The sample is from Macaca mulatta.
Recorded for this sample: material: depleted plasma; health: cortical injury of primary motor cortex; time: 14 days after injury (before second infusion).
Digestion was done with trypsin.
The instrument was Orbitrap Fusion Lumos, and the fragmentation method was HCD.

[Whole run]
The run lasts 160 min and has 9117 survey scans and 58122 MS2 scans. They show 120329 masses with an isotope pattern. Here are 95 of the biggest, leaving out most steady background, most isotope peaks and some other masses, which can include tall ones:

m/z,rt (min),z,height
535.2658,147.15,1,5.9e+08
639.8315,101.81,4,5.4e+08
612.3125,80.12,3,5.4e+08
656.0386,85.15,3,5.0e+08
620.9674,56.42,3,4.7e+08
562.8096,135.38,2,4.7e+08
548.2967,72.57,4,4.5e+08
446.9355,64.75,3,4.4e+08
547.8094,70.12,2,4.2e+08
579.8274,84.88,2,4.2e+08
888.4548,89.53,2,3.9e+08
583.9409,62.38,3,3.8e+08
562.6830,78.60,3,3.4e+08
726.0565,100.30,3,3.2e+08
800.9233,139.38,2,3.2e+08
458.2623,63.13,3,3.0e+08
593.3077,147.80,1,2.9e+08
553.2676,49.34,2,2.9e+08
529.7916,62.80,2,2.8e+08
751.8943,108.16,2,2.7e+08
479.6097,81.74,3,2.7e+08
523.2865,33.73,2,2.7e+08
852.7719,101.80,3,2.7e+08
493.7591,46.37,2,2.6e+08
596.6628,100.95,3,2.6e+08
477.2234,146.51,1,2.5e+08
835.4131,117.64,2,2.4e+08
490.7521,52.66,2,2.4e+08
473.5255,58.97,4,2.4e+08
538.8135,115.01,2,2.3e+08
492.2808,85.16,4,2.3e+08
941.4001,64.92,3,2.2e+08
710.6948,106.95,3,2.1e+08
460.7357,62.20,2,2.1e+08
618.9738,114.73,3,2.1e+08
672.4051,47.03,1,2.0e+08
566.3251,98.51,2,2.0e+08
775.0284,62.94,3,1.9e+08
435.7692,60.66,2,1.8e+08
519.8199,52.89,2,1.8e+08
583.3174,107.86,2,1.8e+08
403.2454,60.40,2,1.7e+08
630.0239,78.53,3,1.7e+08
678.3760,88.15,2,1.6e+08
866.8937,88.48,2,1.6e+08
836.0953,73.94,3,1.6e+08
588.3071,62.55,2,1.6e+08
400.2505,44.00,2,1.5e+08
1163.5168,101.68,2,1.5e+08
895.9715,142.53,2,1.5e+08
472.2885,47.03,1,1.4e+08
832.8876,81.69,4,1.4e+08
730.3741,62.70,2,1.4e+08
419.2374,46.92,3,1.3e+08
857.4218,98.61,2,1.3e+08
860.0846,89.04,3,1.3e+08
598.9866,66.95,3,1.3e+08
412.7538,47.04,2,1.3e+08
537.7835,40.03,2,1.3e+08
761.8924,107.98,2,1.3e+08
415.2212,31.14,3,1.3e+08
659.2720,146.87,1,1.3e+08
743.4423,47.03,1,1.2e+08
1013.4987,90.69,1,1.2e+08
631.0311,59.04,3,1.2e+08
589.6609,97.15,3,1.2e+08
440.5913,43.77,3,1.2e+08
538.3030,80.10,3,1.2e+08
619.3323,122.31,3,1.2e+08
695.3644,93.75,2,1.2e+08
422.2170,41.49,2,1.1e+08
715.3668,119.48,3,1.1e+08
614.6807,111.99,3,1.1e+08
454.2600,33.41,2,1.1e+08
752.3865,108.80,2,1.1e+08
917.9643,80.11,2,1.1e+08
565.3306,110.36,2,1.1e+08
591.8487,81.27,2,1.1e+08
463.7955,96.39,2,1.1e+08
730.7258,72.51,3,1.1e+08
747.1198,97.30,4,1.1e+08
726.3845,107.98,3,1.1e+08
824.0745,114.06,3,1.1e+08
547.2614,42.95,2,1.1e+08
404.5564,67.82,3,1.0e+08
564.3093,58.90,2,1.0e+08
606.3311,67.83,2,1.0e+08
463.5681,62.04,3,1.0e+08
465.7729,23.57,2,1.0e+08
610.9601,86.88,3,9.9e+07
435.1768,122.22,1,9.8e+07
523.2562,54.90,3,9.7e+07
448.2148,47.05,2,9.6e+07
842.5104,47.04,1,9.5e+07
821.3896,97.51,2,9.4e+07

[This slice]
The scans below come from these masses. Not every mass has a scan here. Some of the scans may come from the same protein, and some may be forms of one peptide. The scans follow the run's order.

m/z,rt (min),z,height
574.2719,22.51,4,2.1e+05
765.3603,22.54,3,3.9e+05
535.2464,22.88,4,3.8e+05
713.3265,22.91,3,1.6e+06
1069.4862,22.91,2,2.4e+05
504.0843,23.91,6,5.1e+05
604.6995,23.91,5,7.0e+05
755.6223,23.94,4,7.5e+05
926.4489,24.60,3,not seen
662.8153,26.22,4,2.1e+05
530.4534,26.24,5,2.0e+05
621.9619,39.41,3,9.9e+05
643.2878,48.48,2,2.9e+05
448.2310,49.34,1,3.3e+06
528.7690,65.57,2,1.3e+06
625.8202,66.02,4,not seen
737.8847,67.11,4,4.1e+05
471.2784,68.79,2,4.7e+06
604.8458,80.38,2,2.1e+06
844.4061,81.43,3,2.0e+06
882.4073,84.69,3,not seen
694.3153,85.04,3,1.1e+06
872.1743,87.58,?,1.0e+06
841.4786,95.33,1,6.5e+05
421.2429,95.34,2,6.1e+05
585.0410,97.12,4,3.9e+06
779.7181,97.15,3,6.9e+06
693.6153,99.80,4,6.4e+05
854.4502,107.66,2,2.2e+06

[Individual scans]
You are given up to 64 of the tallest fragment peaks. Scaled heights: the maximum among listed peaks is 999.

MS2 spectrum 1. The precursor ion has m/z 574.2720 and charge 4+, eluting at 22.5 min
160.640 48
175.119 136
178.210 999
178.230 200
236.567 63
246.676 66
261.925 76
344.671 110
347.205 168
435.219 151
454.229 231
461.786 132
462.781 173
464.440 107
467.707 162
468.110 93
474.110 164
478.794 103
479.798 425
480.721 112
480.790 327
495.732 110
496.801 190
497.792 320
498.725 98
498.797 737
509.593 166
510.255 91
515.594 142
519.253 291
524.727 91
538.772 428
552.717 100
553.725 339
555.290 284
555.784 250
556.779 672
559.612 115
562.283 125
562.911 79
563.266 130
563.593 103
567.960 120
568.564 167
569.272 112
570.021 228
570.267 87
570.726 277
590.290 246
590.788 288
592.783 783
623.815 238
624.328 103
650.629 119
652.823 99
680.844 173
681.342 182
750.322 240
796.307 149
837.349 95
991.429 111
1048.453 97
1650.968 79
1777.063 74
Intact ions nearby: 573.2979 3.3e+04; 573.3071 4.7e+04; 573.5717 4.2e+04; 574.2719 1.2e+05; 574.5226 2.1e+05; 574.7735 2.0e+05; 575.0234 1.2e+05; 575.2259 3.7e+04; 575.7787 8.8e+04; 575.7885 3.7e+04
Ranking:
* RTC(cam)NRPVPQHGGPSC(cam)AGDATR (very strong, 99%)
Source protein: Properdin (CFP, F7CGG5)
Fragment annotation: 175.119 y1, 344.671 b5++, 347.205 y3, 435.219 b11+++, 454.229 b12+++, 467.707 y9++, 515.594 b14+++, 519.253 y5, 524.727 y11++, 555.290 b9++, 570.021 parent-NH3++++, 570.267 parent-NH3++++ 13C, 590.290 y6, 623.815 b10++, 680.844 b12++, 681.342 b12++ 13C, 750.322 y7, 837.349 y8, 991.429 y10, 1048.453 y11

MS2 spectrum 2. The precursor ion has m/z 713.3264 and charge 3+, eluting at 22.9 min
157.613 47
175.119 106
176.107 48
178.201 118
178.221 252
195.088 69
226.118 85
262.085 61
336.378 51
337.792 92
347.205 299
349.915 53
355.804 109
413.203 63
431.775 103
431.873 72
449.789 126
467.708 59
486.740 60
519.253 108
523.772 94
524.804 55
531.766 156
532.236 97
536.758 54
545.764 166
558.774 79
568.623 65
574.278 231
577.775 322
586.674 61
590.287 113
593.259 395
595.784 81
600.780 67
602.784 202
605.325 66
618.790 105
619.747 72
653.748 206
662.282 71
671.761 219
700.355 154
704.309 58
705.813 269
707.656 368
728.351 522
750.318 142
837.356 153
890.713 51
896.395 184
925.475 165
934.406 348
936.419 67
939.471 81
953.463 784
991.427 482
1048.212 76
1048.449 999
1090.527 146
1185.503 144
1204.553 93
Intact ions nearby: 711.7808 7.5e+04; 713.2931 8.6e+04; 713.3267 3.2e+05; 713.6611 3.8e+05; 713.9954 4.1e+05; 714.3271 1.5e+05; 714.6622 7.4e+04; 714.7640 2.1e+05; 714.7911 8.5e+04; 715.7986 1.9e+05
Relative to scan 1, this peptide measures about 156.10 Da lighter. The peaks in common include that scan's y3, y5, y6, y7, y8, y9++, y10 and y11. Moved by the same mass, divided by the ion's charge: scan 1's b10++ to 545.764 (b9++ here), b12++ to 602.784 (b11++ here).
Ranking:
* TC(cam)NRPVPQHGGPSC(cam)AGDATR (very strong, 99%)
Source protein: Properdin (CFP, F7CGG5)
Fragment annotation: 175.119 y1, 195.088 int. HG, 226.118 int. PQ, 262.085 b2, 347.205 y3, 413.203 b7++, 467.708 y9++, 519.253 y5, 532.236 b4, 536.758 b9-H2O++, 545.764 b9++, 574.278 b10++, 590.287 y6, 593.259 y12++, 602.784 b11++, 700.355 a6, 705.813 y14++, 707.656 parent-NH3+++, 728.351 b6, 750.318 y7, 837.356 y8, 896.395 b17++, 934.406 y9, 936.419 b8-NH3, 953.463 b8, 991.427 y10, 1048.449 y11, 1090.527 b9, 1185.503 y12, 1204.553 b11

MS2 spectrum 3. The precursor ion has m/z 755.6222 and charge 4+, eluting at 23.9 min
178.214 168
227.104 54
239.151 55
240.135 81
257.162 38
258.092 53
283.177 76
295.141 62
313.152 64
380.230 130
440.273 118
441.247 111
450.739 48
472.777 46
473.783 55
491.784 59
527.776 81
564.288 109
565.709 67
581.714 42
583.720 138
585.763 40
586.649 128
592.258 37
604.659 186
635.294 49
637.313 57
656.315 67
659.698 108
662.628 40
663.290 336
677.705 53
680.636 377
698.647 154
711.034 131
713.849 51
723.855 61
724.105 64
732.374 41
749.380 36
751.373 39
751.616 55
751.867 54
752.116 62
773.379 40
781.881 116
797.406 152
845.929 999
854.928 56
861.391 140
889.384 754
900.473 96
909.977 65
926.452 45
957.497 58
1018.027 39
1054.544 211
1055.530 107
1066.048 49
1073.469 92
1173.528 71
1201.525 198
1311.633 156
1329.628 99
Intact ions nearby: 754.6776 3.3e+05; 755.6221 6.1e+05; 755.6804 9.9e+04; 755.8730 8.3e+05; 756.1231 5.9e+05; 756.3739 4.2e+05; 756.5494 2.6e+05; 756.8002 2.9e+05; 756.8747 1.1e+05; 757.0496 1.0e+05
Ranking:
* SRTC(cam)SAPEPSQKPPGKPC(cam)PGPAYEHRK (very strong, 99%)
Source protein: Properdin (CFP, F7CGG5)
Fragment annotation: 227.104 int. PE, 257.162 int. QK, 258.092 int. PC(cam), 283.177 int. PGK, 295.141 int. PSQ-H2O, 313.152 int. PSQ, 380.230 int. KPPG, 440.273 y3, 441.247 int. PSQK, 450.739 y7++, 527.776 y9++, 564.288 y15+++, 592.258 b5, 635.294 a6, 637.313 int. PPGKPC(cam), 656.315 y11++, 663.290 b6, 711.034 y19+++, 713.849 b13++, 732.374 y5, 751.373 parent-NH3++++, 781.881 b15-H2O++, 797.406 y14++, 845.929 y15++, 854.928 b16++, 861.391 a8, 889.384 b8, 900.473 y7, 909.977 y16++, 957.497 y8, 1054.544 y9, 1066.048 y19++, 1073.469 b10, 1173.528 a11, 1201.525 b11, 1311.633 y11, 1329.628 b12

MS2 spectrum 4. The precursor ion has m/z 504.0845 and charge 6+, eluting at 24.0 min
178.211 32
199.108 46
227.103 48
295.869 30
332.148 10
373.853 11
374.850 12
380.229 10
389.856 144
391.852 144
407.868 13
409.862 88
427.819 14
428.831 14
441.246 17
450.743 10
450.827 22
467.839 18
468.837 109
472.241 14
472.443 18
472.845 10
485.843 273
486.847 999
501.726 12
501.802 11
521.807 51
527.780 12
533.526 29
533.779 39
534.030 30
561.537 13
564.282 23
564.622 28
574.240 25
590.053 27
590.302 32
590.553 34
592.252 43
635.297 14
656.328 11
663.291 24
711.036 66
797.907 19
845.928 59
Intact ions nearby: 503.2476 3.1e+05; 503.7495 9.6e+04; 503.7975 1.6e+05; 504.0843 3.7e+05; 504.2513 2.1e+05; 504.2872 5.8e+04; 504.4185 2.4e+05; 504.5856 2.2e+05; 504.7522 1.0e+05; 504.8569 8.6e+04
The same neutral mass as scan 3, at another charge and at about the same time. Shared peaks include that scan's b5, b6, y7++, y9++, y11++, y15++, y15+++ and y19+++.
Ranking:
* SRTC(cam)SAPEPSQKPPGKPC(cam)PGPAYEHRK (strong, 90%)
Source protein: Properdin (CFP, F7CGG5)
Fragment annotation: 332.148 b6++, 450.743 y7++, 527.780 y9++, 564.282 y15+++, 574.240 b5-H2O, 592.252 b5, 635.297 a6, 656.328 y11++, 663.291 b6, 711.036 y19+++, 845.928 y15++

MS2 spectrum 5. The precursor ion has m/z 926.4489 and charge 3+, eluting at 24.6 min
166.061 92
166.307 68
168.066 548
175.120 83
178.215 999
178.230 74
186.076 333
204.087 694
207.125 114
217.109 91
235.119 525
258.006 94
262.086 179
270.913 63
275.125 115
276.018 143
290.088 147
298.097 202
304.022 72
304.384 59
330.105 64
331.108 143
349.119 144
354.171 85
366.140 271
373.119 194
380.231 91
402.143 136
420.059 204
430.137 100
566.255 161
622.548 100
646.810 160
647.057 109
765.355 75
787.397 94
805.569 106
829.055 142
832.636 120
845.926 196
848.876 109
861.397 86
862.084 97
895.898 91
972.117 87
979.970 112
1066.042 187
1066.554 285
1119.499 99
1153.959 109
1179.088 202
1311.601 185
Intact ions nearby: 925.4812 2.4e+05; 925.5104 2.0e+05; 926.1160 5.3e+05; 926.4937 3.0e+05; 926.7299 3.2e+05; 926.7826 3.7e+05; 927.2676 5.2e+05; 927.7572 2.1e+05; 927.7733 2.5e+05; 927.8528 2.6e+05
Ranking:
* TC(cam)SAPEPSQKPPGKPC(cam)PGPAYEHRK via the M+1 peak (strong, 90%)
Source protein: Properdin (CFP, F7CGG5)
Fragment annotation: 262.086 b2, 331.108 b3-H2O, 349.119 b3, 402.143 b4-H2O, 845.926 y15++, 1066.042 y19++, 1179.088 y21++, 1311.601 y11

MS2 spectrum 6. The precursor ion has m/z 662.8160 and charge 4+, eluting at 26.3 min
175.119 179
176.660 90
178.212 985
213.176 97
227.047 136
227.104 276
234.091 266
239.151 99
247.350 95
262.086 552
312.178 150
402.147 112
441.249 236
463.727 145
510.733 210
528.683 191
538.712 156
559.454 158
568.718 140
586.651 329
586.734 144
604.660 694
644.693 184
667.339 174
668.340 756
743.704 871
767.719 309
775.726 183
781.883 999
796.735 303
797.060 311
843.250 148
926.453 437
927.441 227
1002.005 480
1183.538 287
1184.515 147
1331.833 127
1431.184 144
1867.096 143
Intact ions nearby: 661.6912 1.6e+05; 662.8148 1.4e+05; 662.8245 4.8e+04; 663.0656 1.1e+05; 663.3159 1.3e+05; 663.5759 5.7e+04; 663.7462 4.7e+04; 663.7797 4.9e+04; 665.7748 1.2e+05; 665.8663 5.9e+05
Ranking:
* TC(cam)SAPEPSQKPPGKPC(cam)PGPAYEHR (strong, 90%)
Source protein: Properdin (CFP, F7CGG5)
Fragment annotation: 175.119 y1, 227.104 int. PE, 234.091 a2, 262.086 b2, 312.178 y2, 402.147 b4-H2O, 441.249 int. PSQK, 463.727 y8++, 667.339 int. PEPSQK, 668.340 y18+++, 743.704 y20+++, 781.883 b15++, 926.453 y8, 1002.005 y18++, 1183.538 b11

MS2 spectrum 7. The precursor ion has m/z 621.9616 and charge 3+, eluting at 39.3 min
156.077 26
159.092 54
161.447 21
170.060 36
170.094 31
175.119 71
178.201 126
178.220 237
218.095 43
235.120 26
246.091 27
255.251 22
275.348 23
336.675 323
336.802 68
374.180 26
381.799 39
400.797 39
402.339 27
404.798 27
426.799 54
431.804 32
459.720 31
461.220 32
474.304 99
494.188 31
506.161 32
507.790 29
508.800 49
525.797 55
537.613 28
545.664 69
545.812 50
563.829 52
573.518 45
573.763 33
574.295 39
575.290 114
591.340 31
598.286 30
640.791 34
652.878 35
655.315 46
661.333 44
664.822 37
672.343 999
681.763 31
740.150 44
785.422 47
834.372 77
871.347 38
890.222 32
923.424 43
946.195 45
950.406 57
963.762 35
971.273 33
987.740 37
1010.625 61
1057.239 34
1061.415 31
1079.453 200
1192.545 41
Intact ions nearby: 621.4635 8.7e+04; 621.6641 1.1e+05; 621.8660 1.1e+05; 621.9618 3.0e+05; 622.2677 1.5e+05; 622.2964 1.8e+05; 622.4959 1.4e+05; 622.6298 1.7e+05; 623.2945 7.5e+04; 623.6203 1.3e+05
Ranking:
* NMKSISC(cam)EEIPGQQSR (very strong, 99%)
Source protein: Properdin (CFP, F7CGG5)
Fragment annotation: 175.119 y1, 218.095 a2, 246.091 b2, 336.675 y6++, 374.180 b3, 461.220 b4, 574.295 b5, 575.290 y5, 655.315 y6-NH3, 661.333 b6, 672.343 y6, 785.422 y7, 950.406 b8, 1079.453 b9, 1192.545 b10

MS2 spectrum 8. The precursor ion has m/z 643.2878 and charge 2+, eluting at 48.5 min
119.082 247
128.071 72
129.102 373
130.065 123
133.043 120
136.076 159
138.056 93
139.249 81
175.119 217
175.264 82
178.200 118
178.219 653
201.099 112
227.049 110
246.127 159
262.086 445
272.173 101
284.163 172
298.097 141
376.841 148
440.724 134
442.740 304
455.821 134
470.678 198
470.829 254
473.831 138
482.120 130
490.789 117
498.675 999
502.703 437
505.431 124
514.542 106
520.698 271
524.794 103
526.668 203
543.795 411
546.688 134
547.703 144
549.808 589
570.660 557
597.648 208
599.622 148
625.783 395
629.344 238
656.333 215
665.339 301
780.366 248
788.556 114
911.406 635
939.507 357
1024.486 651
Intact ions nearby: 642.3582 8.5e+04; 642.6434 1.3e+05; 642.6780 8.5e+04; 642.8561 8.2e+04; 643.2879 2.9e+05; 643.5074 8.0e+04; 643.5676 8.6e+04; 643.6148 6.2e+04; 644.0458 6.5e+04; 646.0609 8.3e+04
Ranking:
* TC(cam)IMDNGVGYR (very strong, 99%)
Source protein: Hepatocyte growth factor-like protein (MST1, A0A5F7ZVA6)
Fragment annotation: 133.043 imm C(cam), 136.076 imm Y, 175.119 y1, 262.086 b2, 665.339 y6, 780.366 y7, 911.406 y8, 1024.486 y9

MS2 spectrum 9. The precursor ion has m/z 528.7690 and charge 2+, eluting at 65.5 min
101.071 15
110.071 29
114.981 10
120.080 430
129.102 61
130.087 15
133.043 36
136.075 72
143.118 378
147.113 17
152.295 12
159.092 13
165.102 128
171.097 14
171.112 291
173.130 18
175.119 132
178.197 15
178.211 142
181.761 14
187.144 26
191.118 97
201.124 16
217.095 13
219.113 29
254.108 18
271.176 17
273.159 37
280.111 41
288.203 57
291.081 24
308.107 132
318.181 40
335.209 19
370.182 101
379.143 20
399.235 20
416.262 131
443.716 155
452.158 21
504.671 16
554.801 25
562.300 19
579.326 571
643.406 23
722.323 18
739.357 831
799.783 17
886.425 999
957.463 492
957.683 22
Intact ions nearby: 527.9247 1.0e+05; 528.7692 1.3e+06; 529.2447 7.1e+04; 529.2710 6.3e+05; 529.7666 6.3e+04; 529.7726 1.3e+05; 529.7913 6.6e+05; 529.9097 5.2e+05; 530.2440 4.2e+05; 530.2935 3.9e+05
Ranking:
* VAFC(cam)YQIR (very strong, 99%)
Source protein: Hepatocyte growth factor-like protein (MST1, A0A5F7ZVA6)
Fragment annotation: 101.071 imm Q, 120.080 imm F, 133.043 imm C(cam), 136.075 imm Y, 143.118 a2, 171.112 b2, 175.119 y1, 191.118 int. AF-CO, 219.113 int. AF, 271.176 y2-NH3, 280.111 int. FC(cam)-CO, 288.203 y2, 308.107 int. FC(cam), 318.181 b3, 370.182 y5++, 379.143 int. AFC(cam), 399.235 y3-NH3, 416.262 y3, 443.716 y6++, 452.158 int. C(cam)YQ, 562.300 y4-NH3, 579.326 y4, 739.357 y5, 886.425 y6, 957.463 y7

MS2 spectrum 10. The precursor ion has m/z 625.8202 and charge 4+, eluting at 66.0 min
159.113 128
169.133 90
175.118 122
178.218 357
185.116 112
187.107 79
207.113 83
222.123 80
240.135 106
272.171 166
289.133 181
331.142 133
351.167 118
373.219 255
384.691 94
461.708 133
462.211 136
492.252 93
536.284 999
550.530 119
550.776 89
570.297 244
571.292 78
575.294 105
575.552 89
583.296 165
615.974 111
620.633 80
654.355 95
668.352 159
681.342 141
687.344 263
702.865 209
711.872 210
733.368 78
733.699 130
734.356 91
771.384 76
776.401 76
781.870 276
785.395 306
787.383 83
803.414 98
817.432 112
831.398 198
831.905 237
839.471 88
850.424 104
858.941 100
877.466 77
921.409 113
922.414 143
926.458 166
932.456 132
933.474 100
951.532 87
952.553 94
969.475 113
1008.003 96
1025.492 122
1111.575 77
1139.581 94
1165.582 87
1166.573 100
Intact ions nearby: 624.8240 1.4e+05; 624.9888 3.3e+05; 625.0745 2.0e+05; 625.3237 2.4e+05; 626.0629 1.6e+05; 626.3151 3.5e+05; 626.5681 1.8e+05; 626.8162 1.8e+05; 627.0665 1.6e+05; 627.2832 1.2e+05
Ranking:
* AVC(cam)KPVRC(cam)PAPVS(-h2o)FENGIYTPR (moderate, 80%)
* AVC(cam)KPVRC(cam)PAPVSFE(-h2o)NGIYTPR (very weak, 5%)
Source protein: Complement C2 (EGK_14737, A0A8J8XKY4)
Fragment annotation (first sequence): 175.118 y1, 272.171 y2, 331.142 b3, 373.219 y3, 536.284 y4, 570.297 b10++, 583.296 y10++, 615.974 y16+++, 668.352 b12++, 681.342 y12++, 702.865 b13++, 776.401 b14++, 803.414 y7-NH3, 831.905 b15-H2O++, 926.458 b17++, 932.456 y8-NH3, 1139.581 b10, 1165.582 y10

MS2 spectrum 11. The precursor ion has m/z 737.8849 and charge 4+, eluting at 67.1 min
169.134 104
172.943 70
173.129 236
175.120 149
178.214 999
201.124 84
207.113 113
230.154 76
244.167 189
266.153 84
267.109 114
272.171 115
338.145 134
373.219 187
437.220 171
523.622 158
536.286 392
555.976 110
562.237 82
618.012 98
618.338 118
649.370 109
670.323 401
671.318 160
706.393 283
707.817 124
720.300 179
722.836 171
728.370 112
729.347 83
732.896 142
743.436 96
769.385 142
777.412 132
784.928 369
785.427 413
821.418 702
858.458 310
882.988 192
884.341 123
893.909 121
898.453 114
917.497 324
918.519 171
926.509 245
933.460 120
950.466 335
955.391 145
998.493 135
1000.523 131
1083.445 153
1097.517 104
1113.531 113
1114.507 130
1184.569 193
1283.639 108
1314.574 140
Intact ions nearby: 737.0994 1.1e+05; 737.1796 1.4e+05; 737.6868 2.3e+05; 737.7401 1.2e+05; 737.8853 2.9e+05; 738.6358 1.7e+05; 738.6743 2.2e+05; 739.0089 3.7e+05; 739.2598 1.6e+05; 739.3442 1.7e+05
Ranking:
* SLTKAVC(cam)KPVRC(cam)PAPVSFEN(deam)GIYTPR (very strong, 99%)
Source protein: Complement C2 (EGK_14737, A0A8J8XKY4)
Fragment annotation: 173.129 a2, 175.120 y1, 201.124 b2, 230.154 int. TK, 266.153 int. PAP, 272.171 y2, 373.219 y3, 523.622 b14+++, 536.286 y4, 555.976 b15+++, 618.012 b17+++, 649.370 y5, 706.393 y6, 784.928 b14++, 785.427 b14++ 13C, 821.418 y7, 882.988 b16++, 917.497 b17-H2O++, 926.509 b17++, 950.466 y8, 1097.517 y9, 1184.569 y10, 1283.639 y11

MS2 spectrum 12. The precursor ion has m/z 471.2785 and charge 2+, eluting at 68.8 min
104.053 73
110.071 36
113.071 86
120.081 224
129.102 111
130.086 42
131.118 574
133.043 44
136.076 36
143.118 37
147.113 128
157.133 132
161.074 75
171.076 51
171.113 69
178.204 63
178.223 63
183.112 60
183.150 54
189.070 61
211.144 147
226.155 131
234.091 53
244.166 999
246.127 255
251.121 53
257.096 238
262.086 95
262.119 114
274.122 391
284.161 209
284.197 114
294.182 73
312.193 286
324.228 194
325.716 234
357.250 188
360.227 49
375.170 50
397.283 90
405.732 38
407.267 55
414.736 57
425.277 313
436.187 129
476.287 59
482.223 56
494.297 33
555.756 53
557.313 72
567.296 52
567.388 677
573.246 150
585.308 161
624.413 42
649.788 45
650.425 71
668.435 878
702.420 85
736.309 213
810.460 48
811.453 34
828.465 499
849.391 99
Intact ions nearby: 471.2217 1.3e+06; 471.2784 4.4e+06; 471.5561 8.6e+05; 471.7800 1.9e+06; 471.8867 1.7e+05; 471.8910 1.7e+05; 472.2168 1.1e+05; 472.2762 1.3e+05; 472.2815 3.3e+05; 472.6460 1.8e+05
Ranking:
* LC(cam)TPLLPK (very strong, 99%)
Source protein: Properdin (CFP, F7CGG5)
Fragment annotation: 129.102 y1-H2O, 130.086 y1-NH3, 133.043 imm C(cam), 147.113 y1, 183.150 int. PL-CO, 211.144 int. PL, 226.155 y2-H2O, 234.091 int. C(cam)T-CO, 244.166 y2, 246.127 a2, 262.086 int. C(cam)T, 274.122 b2, 284.197 y5++, 294.182 int. TPL-H2O, 312.193 int. TPL, 324.228 int. PLL, 325.716 y6-H2O++, 357.250 y3, 375.170 b3, 405.732 y7-H2O++, 414.736 y7++, 425.277 int. TPLL, 557.313 a5, 567.296 b5-H2O, 567.388 y5, 585.308 b5, 650.425 y6-H2O, 668.435 y6, 810.460 y7-H2O, 828.465 y7
Apparently also in the isolation window: LGMFNIYHC(cam)EK/3 at m/z 471.22, with 171.113 b2, 436.187 y3, 573.246 y4, 736.309 y5, 849.391 y6

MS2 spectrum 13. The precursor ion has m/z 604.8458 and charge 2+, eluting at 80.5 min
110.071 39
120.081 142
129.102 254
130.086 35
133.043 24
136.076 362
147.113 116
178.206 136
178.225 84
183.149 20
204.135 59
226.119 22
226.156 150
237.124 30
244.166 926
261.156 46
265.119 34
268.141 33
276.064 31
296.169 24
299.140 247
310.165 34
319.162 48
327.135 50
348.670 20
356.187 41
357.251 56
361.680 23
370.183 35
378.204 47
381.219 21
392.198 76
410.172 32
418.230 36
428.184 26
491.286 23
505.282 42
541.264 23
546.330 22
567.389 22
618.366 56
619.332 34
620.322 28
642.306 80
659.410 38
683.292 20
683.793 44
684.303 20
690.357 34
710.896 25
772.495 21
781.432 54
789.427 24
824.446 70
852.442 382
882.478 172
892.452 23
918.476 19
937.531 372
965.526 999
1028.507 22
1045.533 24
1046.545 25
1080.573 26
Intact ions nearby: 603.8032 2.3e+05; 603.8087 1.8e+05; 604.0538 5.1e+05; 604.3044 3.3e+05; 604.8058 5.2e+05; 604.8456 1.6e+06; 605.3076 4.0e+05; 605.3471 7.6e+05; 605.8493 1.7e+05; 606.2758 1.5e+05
Against scan 12, this peptide measures about 267.13 Da heavier. Shared peaks include that scan's y1, y2, y3 and y5. Moved by the same mass: that scan's b3 to 642.306 (b5 here), b5 to 852.442 (b7 here).
Ranking:
* (pyro)-QRLC(cam)TPLLPK (very strong, 99%)
Source protein: Properdin (CFP, F7CGG5)
Fragment annotation: 129.102 y1-H2O, 130.086 y1-NH3, 133.043 imm C(cam), 147.113 y1, 226.156 y2-H2O, 244.166 y2, 268.141 b2, 357.251 y3, 370.183 b6++, 567.389 y5, 642.306 b5, 824.446 a7, 852.442 b7, 937.531 a8, 965.526 b8
Apparently also in the isolation window: YYTYLIMNK/2 at m/z 604.81, with 261.156 y2, 327.135 b2, 392.198 y3, 428.184 b3, 505.282 y4, 618.366 y5, 781.432 y6, 882.478 y7

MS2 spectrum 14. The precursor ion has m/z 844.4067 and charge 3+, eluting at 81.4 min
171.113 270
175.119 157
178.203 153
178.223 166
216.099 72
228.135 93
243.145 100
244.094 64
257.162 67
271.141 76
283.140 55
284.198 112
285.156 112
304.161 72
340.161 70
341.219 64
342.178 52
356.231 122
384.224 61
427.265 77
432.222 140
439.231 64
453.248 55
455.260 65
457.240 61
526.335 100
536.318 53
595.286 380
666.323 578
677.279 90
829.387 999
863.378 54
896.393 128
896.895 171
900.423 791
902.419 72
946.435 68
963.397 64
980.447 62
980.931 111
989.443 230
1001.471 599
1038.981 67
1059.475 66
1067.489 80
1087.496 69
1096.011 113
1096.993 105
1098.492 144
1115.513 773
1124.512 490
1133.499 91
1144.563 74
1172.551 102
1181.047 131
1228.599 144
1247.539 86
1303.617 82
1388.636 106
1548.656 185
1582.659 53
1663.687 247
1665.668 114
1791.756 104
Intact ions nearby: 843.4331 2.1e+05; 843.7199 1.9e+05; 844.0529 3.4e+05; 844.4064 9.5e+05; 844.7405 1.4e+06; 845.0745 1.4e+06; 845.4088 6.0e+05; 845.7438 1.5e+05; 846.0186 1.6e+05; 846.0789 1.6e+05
Ranking:
* GLLGGGVSVKDC(cam)C(cam)LNTAYAYQER (very strong, 99%)
Source protein: Properdin (CFP, F7CGG5)
Fragment annotation: 171.113 b2, 175.119 y1, 216.099 int. NT, 228.135 int. LN, 271.141 int. GGGV, 284.198 b3, 285.156 int. LGGG, 304.161 y2, 341.219 b4, 427.265 a6, 432.222 y3, 455.260 b6, 536.318 b7-H2O, 595.286 y4, 666.323 y5, 829.387 y6, 896.393 y14++, 896.895 y14++ 13C, 900.423 y7, 980.447 y16-H2O++, 980.931 y16-NH3++, 989.443 y16++, 1001.471 y8, 1038.981 y17++, 1067.489 y18++, 1087.496 y19-NH3++, 1096.011 y19++, 1098.492 y9-NH3, 1115.513 y9, 1124.512 y20++, 1172.551 y21-NH3++, 1181.047 y21++, 1228.599 y10, 1303.617 b13, 1388.636 y11, 1548.656 y12, 1663.687 y13

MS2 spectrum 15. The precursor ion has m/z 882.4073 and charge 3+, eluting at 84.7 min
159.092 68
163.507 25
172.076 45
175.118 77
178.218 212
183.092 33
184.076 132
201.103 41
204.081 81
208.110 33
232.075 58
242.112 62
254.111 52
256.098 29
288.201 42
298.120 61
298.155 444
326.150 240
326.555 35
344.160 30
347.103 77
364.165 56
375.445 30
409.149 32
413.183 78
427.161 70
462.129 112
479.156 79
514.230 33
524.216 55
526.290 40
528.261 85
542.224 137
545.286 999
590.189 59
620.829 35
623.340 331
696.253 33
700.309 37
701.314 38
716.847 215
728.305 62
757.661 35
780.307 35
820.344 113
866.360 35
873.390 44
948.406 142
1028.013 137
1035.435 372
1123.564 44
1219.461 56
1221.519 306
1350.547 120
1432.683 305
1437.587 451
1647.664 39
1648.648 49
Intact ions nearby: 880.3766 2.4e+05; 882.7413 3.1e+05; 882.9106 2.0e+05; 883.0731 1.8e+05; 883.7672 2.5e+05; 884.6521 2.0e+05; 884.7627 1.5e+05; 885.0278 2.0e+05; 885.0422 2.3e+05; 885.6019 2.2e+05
Ranking:
* C(cam)ADDQPPSILDPPDQVQFEKC(cam)GK via the M+1 peak (strong, 90%)
Source protein: Hepatocyte growth factor-like protein (MST1, A0A5F7ZVA6)
Fragment annotation: 204.081 a2, 232.075 b2, 347.103 b3, 364.165 y3, 462.129 b4, 590.189 b5, 716.847 y12++, 1028.013 y18++, 1123.564 y9, 1432.683 y12

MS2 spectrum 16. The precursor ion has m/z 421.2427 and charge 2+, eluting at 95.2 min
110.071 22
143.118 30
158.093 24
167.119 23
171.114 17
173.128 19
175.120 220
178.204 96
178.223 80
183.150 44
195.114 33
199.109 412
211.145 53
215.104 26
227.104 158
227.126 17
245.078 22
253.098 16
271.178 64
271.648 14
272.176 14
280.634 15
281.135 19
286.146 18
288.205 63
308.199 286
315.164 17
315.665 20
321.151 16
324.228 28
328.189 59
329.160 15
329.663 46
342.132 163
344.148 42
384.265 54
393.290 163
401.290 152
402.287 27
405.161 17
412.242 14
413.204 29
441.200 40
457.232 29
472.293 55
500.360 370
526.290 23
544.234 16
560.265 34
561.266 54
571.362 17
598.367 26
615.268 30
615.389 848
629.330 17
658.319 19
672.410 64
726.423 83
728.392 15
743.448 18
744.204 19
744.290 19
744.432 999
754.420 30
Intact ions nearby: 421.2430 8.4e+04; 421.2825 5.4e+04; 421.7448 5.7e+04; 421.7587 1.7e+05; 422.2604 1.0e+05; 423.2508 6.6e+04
Ranking:
* PEDVLIR (very strong, 99%)
Source protein: IGHA*22 (IGHA, A0AA48P8J6)
Fragment annotation: 158.093 y1-NH3, 175.120 y1, 199.109 a2, 215.104 int. DV, 227.104 b2, 245.078 int. ED, 271.178 y2-NH3, 288.205 y2, 308.199 y5++, 328.189 int. DVL, 342.132 b3, 344.148 int. EDV, 384.265 y3-NH3, 401.290 y3, 412.242 parent-H2O++, 413.204 a4, 441.200 b4, 457.232 int. EDVL, 500.360 y4, 598.367 y5-NH3, 615.389 y5, 726.423 y6-H2O, 744.432 y6

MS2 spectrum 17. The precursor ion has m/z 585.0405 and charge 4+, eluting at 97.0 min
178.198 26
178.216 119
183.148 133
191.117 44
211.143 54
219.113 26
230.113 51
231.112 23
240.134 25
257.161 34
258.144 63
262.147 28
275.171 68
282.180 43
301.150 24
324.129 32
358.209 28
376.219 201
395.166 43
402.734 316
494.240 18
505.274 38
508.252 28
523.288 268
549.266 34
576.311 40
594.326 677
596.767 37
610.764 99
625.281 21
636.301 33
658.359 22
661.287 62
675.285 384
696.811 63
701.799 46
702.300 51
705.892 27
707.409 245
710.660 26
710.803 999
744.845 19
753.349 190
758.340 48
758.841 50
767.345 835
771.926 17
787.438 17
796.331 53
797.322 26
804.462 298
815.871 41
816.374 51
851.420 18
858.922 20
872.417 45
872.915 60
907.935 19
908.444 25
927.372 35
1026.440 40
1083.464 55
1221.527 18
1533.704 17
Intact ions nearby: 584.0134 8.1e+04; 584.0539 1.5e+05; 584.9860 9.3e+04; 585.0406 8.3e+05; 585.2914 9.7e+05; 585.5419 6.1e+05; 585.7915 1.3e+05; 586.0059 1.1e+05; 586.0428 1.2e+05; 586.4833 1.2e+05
Ranking:
* KGDTFSC(cam)MVGHEALPLAFTQK (very strong, 99%)
Source protein: IGHA*22 (IGHA, A0AA48P8J6)
Fragment annotation: 183.148 int. LP-CO, 191.117 int. AF-CO, 211.143 int. LP, 219.113 int. AF, 230.113 int. TQ, 257.161 y2-H2O, 258.144 y2-NH3, 262.147 y4++, 275.171 y2, 282.180 int. ALP, 301.150 b3, 324.129 int. GHE, 358.209 y3-H2O, 376.219 y3, 395.166 int. GHEA, 402.734 y7++, 505.274 y4-H2O, 523.288 y4, 549.266 b5, 576.311 y5-H2O, 594.326 y5, 610.764 b11++, 636.301 b6, 658.359 int. PLAFTQ, 675.285 b12++, 701.799 b13-H2O++, 702.300 b13-H2O++ 13C, 705.892 y13++, 707.409 y6, 710.803 b13++, 758.340 b14-H2O++, 758.841 b14-H2O++ 13C, 767.345 b14++, 787.438 y7-NH3, 796.331 b7, 804.462 y7, 815.871 b15++, 816.374 b15++ 13C, 851.420 y15++, 872.417 b16++, 872.915 b16++ 13C, 907.935 b17++, 908.444 b17++ 13C, 927.372 b8, 1026.440 b9, 1083.464 b10

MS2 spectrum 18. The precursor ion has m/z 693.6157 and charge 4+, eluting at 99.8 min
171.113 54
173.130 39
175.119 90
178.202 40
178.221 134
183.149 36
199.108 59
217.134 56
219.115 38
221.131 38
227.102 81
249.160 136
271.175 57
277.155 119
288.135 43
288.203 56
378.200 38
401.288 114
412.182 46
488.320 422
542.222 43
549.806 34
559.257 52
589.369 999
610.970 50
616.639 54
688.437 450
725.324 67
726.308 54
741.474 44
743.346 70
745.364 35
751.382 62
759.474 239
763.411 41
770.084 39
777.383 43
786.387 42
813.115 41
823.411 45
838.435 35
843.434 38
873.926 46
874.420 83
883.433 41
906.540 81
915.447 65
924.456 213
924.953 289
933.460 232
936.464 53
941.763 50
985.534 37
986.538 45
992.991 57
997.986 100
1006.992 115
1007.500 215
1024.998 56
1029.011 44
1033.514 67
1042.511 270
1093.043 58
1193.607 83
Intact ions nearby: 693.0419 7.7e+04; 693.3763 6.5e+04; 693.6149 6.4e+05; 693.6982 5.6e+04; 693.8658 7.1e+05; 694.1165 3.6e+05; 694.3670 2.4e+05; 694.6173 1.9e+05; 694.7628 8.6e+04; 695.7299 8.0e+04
Ranking:
* YLTWESRKEPSQGTTTFAVTSILR (very strong, 99%)
Source protein: IGHA*22 (IGHA, A0AA48P8J6)
Fragment annotation: 171.113 int. AV, 175.119 y1, 199.108 int. EP-CO, 219.115 int. FA, 227.102 int. EP, 249.160 a2, 271.175 y2-NH3, 277.155 b2, 288.135 int. TW, 288.203 y2, 378.200 b3, 401.288 y3, 488.320 y4, 589.369 y5, 688.437 y6, 759.474 y7, 823.411 b14-H2O++, 873.926 b15-H2O++, 874.420 b15-NH3++, 906.540 y8, 924.456 b16-H2O++, 924.953 b16-NH3++, 933.460 b16++, 936.464 b7, 997.986 b17-H2O++, 1006.992 b17++, 1007.500 b17++ 13C, 1033.514 b18-H2O++, 1042.511 b18++, 1193.607 b9

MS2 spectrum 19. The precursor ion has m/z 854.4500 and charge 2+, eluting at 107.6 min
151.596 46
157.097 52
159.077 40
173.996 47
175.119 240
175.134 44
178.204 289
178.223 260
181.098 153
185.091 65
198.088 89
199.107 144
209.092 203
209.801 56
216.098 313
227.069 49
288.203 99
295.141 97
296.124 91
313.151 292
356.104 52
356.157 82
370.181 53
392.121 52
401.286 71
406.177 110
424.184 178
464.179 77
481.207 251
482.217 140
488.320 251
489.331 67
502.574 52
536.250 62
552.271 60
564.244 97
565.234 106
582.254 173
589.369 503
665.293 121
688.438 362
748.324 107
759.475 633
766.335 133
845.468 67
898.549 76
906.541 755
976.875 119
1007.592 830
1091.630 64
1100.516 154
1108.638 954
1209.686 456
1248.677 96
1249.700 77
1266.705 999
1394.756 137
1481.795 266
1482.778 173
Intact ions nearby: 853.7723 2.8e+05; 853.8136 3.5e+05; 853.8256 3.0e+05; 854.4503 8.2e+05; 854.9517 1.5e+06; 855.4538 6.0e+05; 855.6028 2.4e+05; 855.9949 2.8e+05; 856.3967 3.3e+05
Compared with scan 18, this peptide measures about 1063.55 Da lighter. Shared peaks include that scan's y1, y2, y3, y4, y5, y6, y7 and y8.
Ranking:
* EPSQGTTTFAVTSILR (very strong, 99%)
Source protein: IGHA*22 (IGHA, A0AA48P8J6)
Fragment annotation: 157.097 int. PS-CO, 159.077 int. GT, 175.119 y1, 185.091 int. PS, 198.088 int. SQ-H2O, 199.107 a2, 209.092 b2-H2O, 216.098 int. SQ, 288.203 y2, 295.141 int. PSQ-H2O, 296.124 b3-H2O, 313.151 int. PSQ, 401.286 y3, 424.184 b4-H2O, 481.207 b5-H2O, 488.320 y4, 582.254 b6-H2O, 589.369 y5, 688.438 y6, 759.475 y7, 906.541 y8, 1007.592 y9, 1108.638 y10, 1209.686 y11, 1266.705 y12, 1394.756 y13, 1481.795 y14

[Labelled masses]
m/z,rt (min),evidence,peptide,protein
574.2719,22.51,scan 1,RTC(cam)NRPVPQHGGPSC(cam)AGDATR,CFP
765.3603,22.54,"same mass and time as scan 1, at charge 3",RTC(cam)NRPVPQHGGPSC(cam)AGDATR,CFP
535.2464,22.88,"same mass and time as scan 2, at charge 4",TC(cam)NRPVPQHGGPSC(cam)AGDATR,CFP
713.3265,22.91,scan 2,TC(cam)NRPVPQHGGPSC(cam)AGDATR,CFP
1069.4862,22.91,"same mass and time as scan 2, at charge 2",TC(cam)NRPVPQHGGPSC(cam)AGDATR,CFP
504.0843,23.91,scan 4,SRTC(cam)SAPEPSQKPPGKPC(cam)PGPAYEHRK,CFP
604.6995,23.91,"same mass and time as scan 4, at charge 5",SRTC(cam)SAPEPSQKPPGKPC(cam)PGPAYEHRK,CFP
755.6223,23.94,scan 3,SRTC(cam)SAPEPSQKPPGKPC(cam)PGPAYEHRK,CFP
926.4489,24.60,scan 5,TC(cam)SAPEPSQKPPGKPC(cam)PGPAYEHRK via the M+1 peak,CFP
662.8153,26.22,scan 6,TC(cam)SAPEPSQKPPGKPC(cam)PGPAYEHR,CFP
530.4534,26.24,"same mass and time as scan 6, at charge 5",TC(cam)SAPEPSQKPPGKPC(cam)PGPAYEHR,CFP
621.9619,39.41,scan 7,NMKSISC(cam)EEIPGQQSR,CFP
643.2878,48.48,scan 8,TC(cam)IMDNGVGYR,MST1
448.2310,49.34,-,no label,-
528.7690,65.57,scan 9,VAFC(cam)YQIR,MST1
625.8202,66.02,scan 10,AVC(cam)KPVRC(cam)PAPVS(-h2o)FENGIYTPR (site uncertain),Complement C2 (A0A8J8XKY4)
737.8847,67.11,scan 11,SLTKAVC(cam)KPVRC(cam)PAPVSFEN(deam)GIYTPR,Complement C2 (A0A8J8XKY4)
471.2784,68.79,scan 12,LC(cam)TPLLPK,CFP
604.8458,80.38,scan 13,(pyro)-QRLC(cam)TPLLPK,CFP
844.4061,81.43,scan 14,GLLGGGVSVKDC(cam)C(cam)LNTAYAYQER,CFP
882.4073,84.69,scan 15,C(cam)ADDQPPSILDPPDQVQFEKC(cam)GK via the M+1 peak,MST1
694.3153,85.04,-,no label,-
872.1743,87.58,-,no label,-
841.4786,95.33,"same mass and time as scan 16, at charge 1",PEDVLIR,IGHA
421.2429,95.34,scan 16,PEDVLIR,IGHA
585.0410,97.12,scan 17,KGDTFSC(cam)MVGHEALPLAFTQK,IGHA
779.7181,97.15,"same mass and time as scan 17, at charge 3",KGDTFSC(cam)MVGHEALPLAFTQK,IGHA
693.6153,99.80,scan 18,YLTWESRKEPSQGTTTFAVTSILR,IGHA
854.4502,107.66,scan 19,EPSQGTTTFAVTSILR,IGHA

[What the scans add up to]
- Scans 1, 2, 3, 4, 5, 6, 7, 12, 13 and 14: 9 peptides of Properdin (CFP, F7CGG5). These scans cover residues 45-67, 221-247, 282-302, 331-346 and 404-413 of its 469 residues.
- Scans 8, 9 and 15: 3 peptides of Hepatocyte growth factor-like protein (MST1, A0A5F7ZVA6). These scans cover residues 123-133, 366-373 and 462-484 of its 725 residues.
- Scans 10 and 11: 2 peptides of Complement C2 (EGK_14737, A0A8J8XKY4). These scans cover residues 78-103 of its 752 residues.
- Scans 16, 17, 18 and 19: 4 peptides of IGHA*22 (IGHA, A0AA48P8J6). These scans cover residues 245-251, 264-287 and 295-315 of its 341 residues.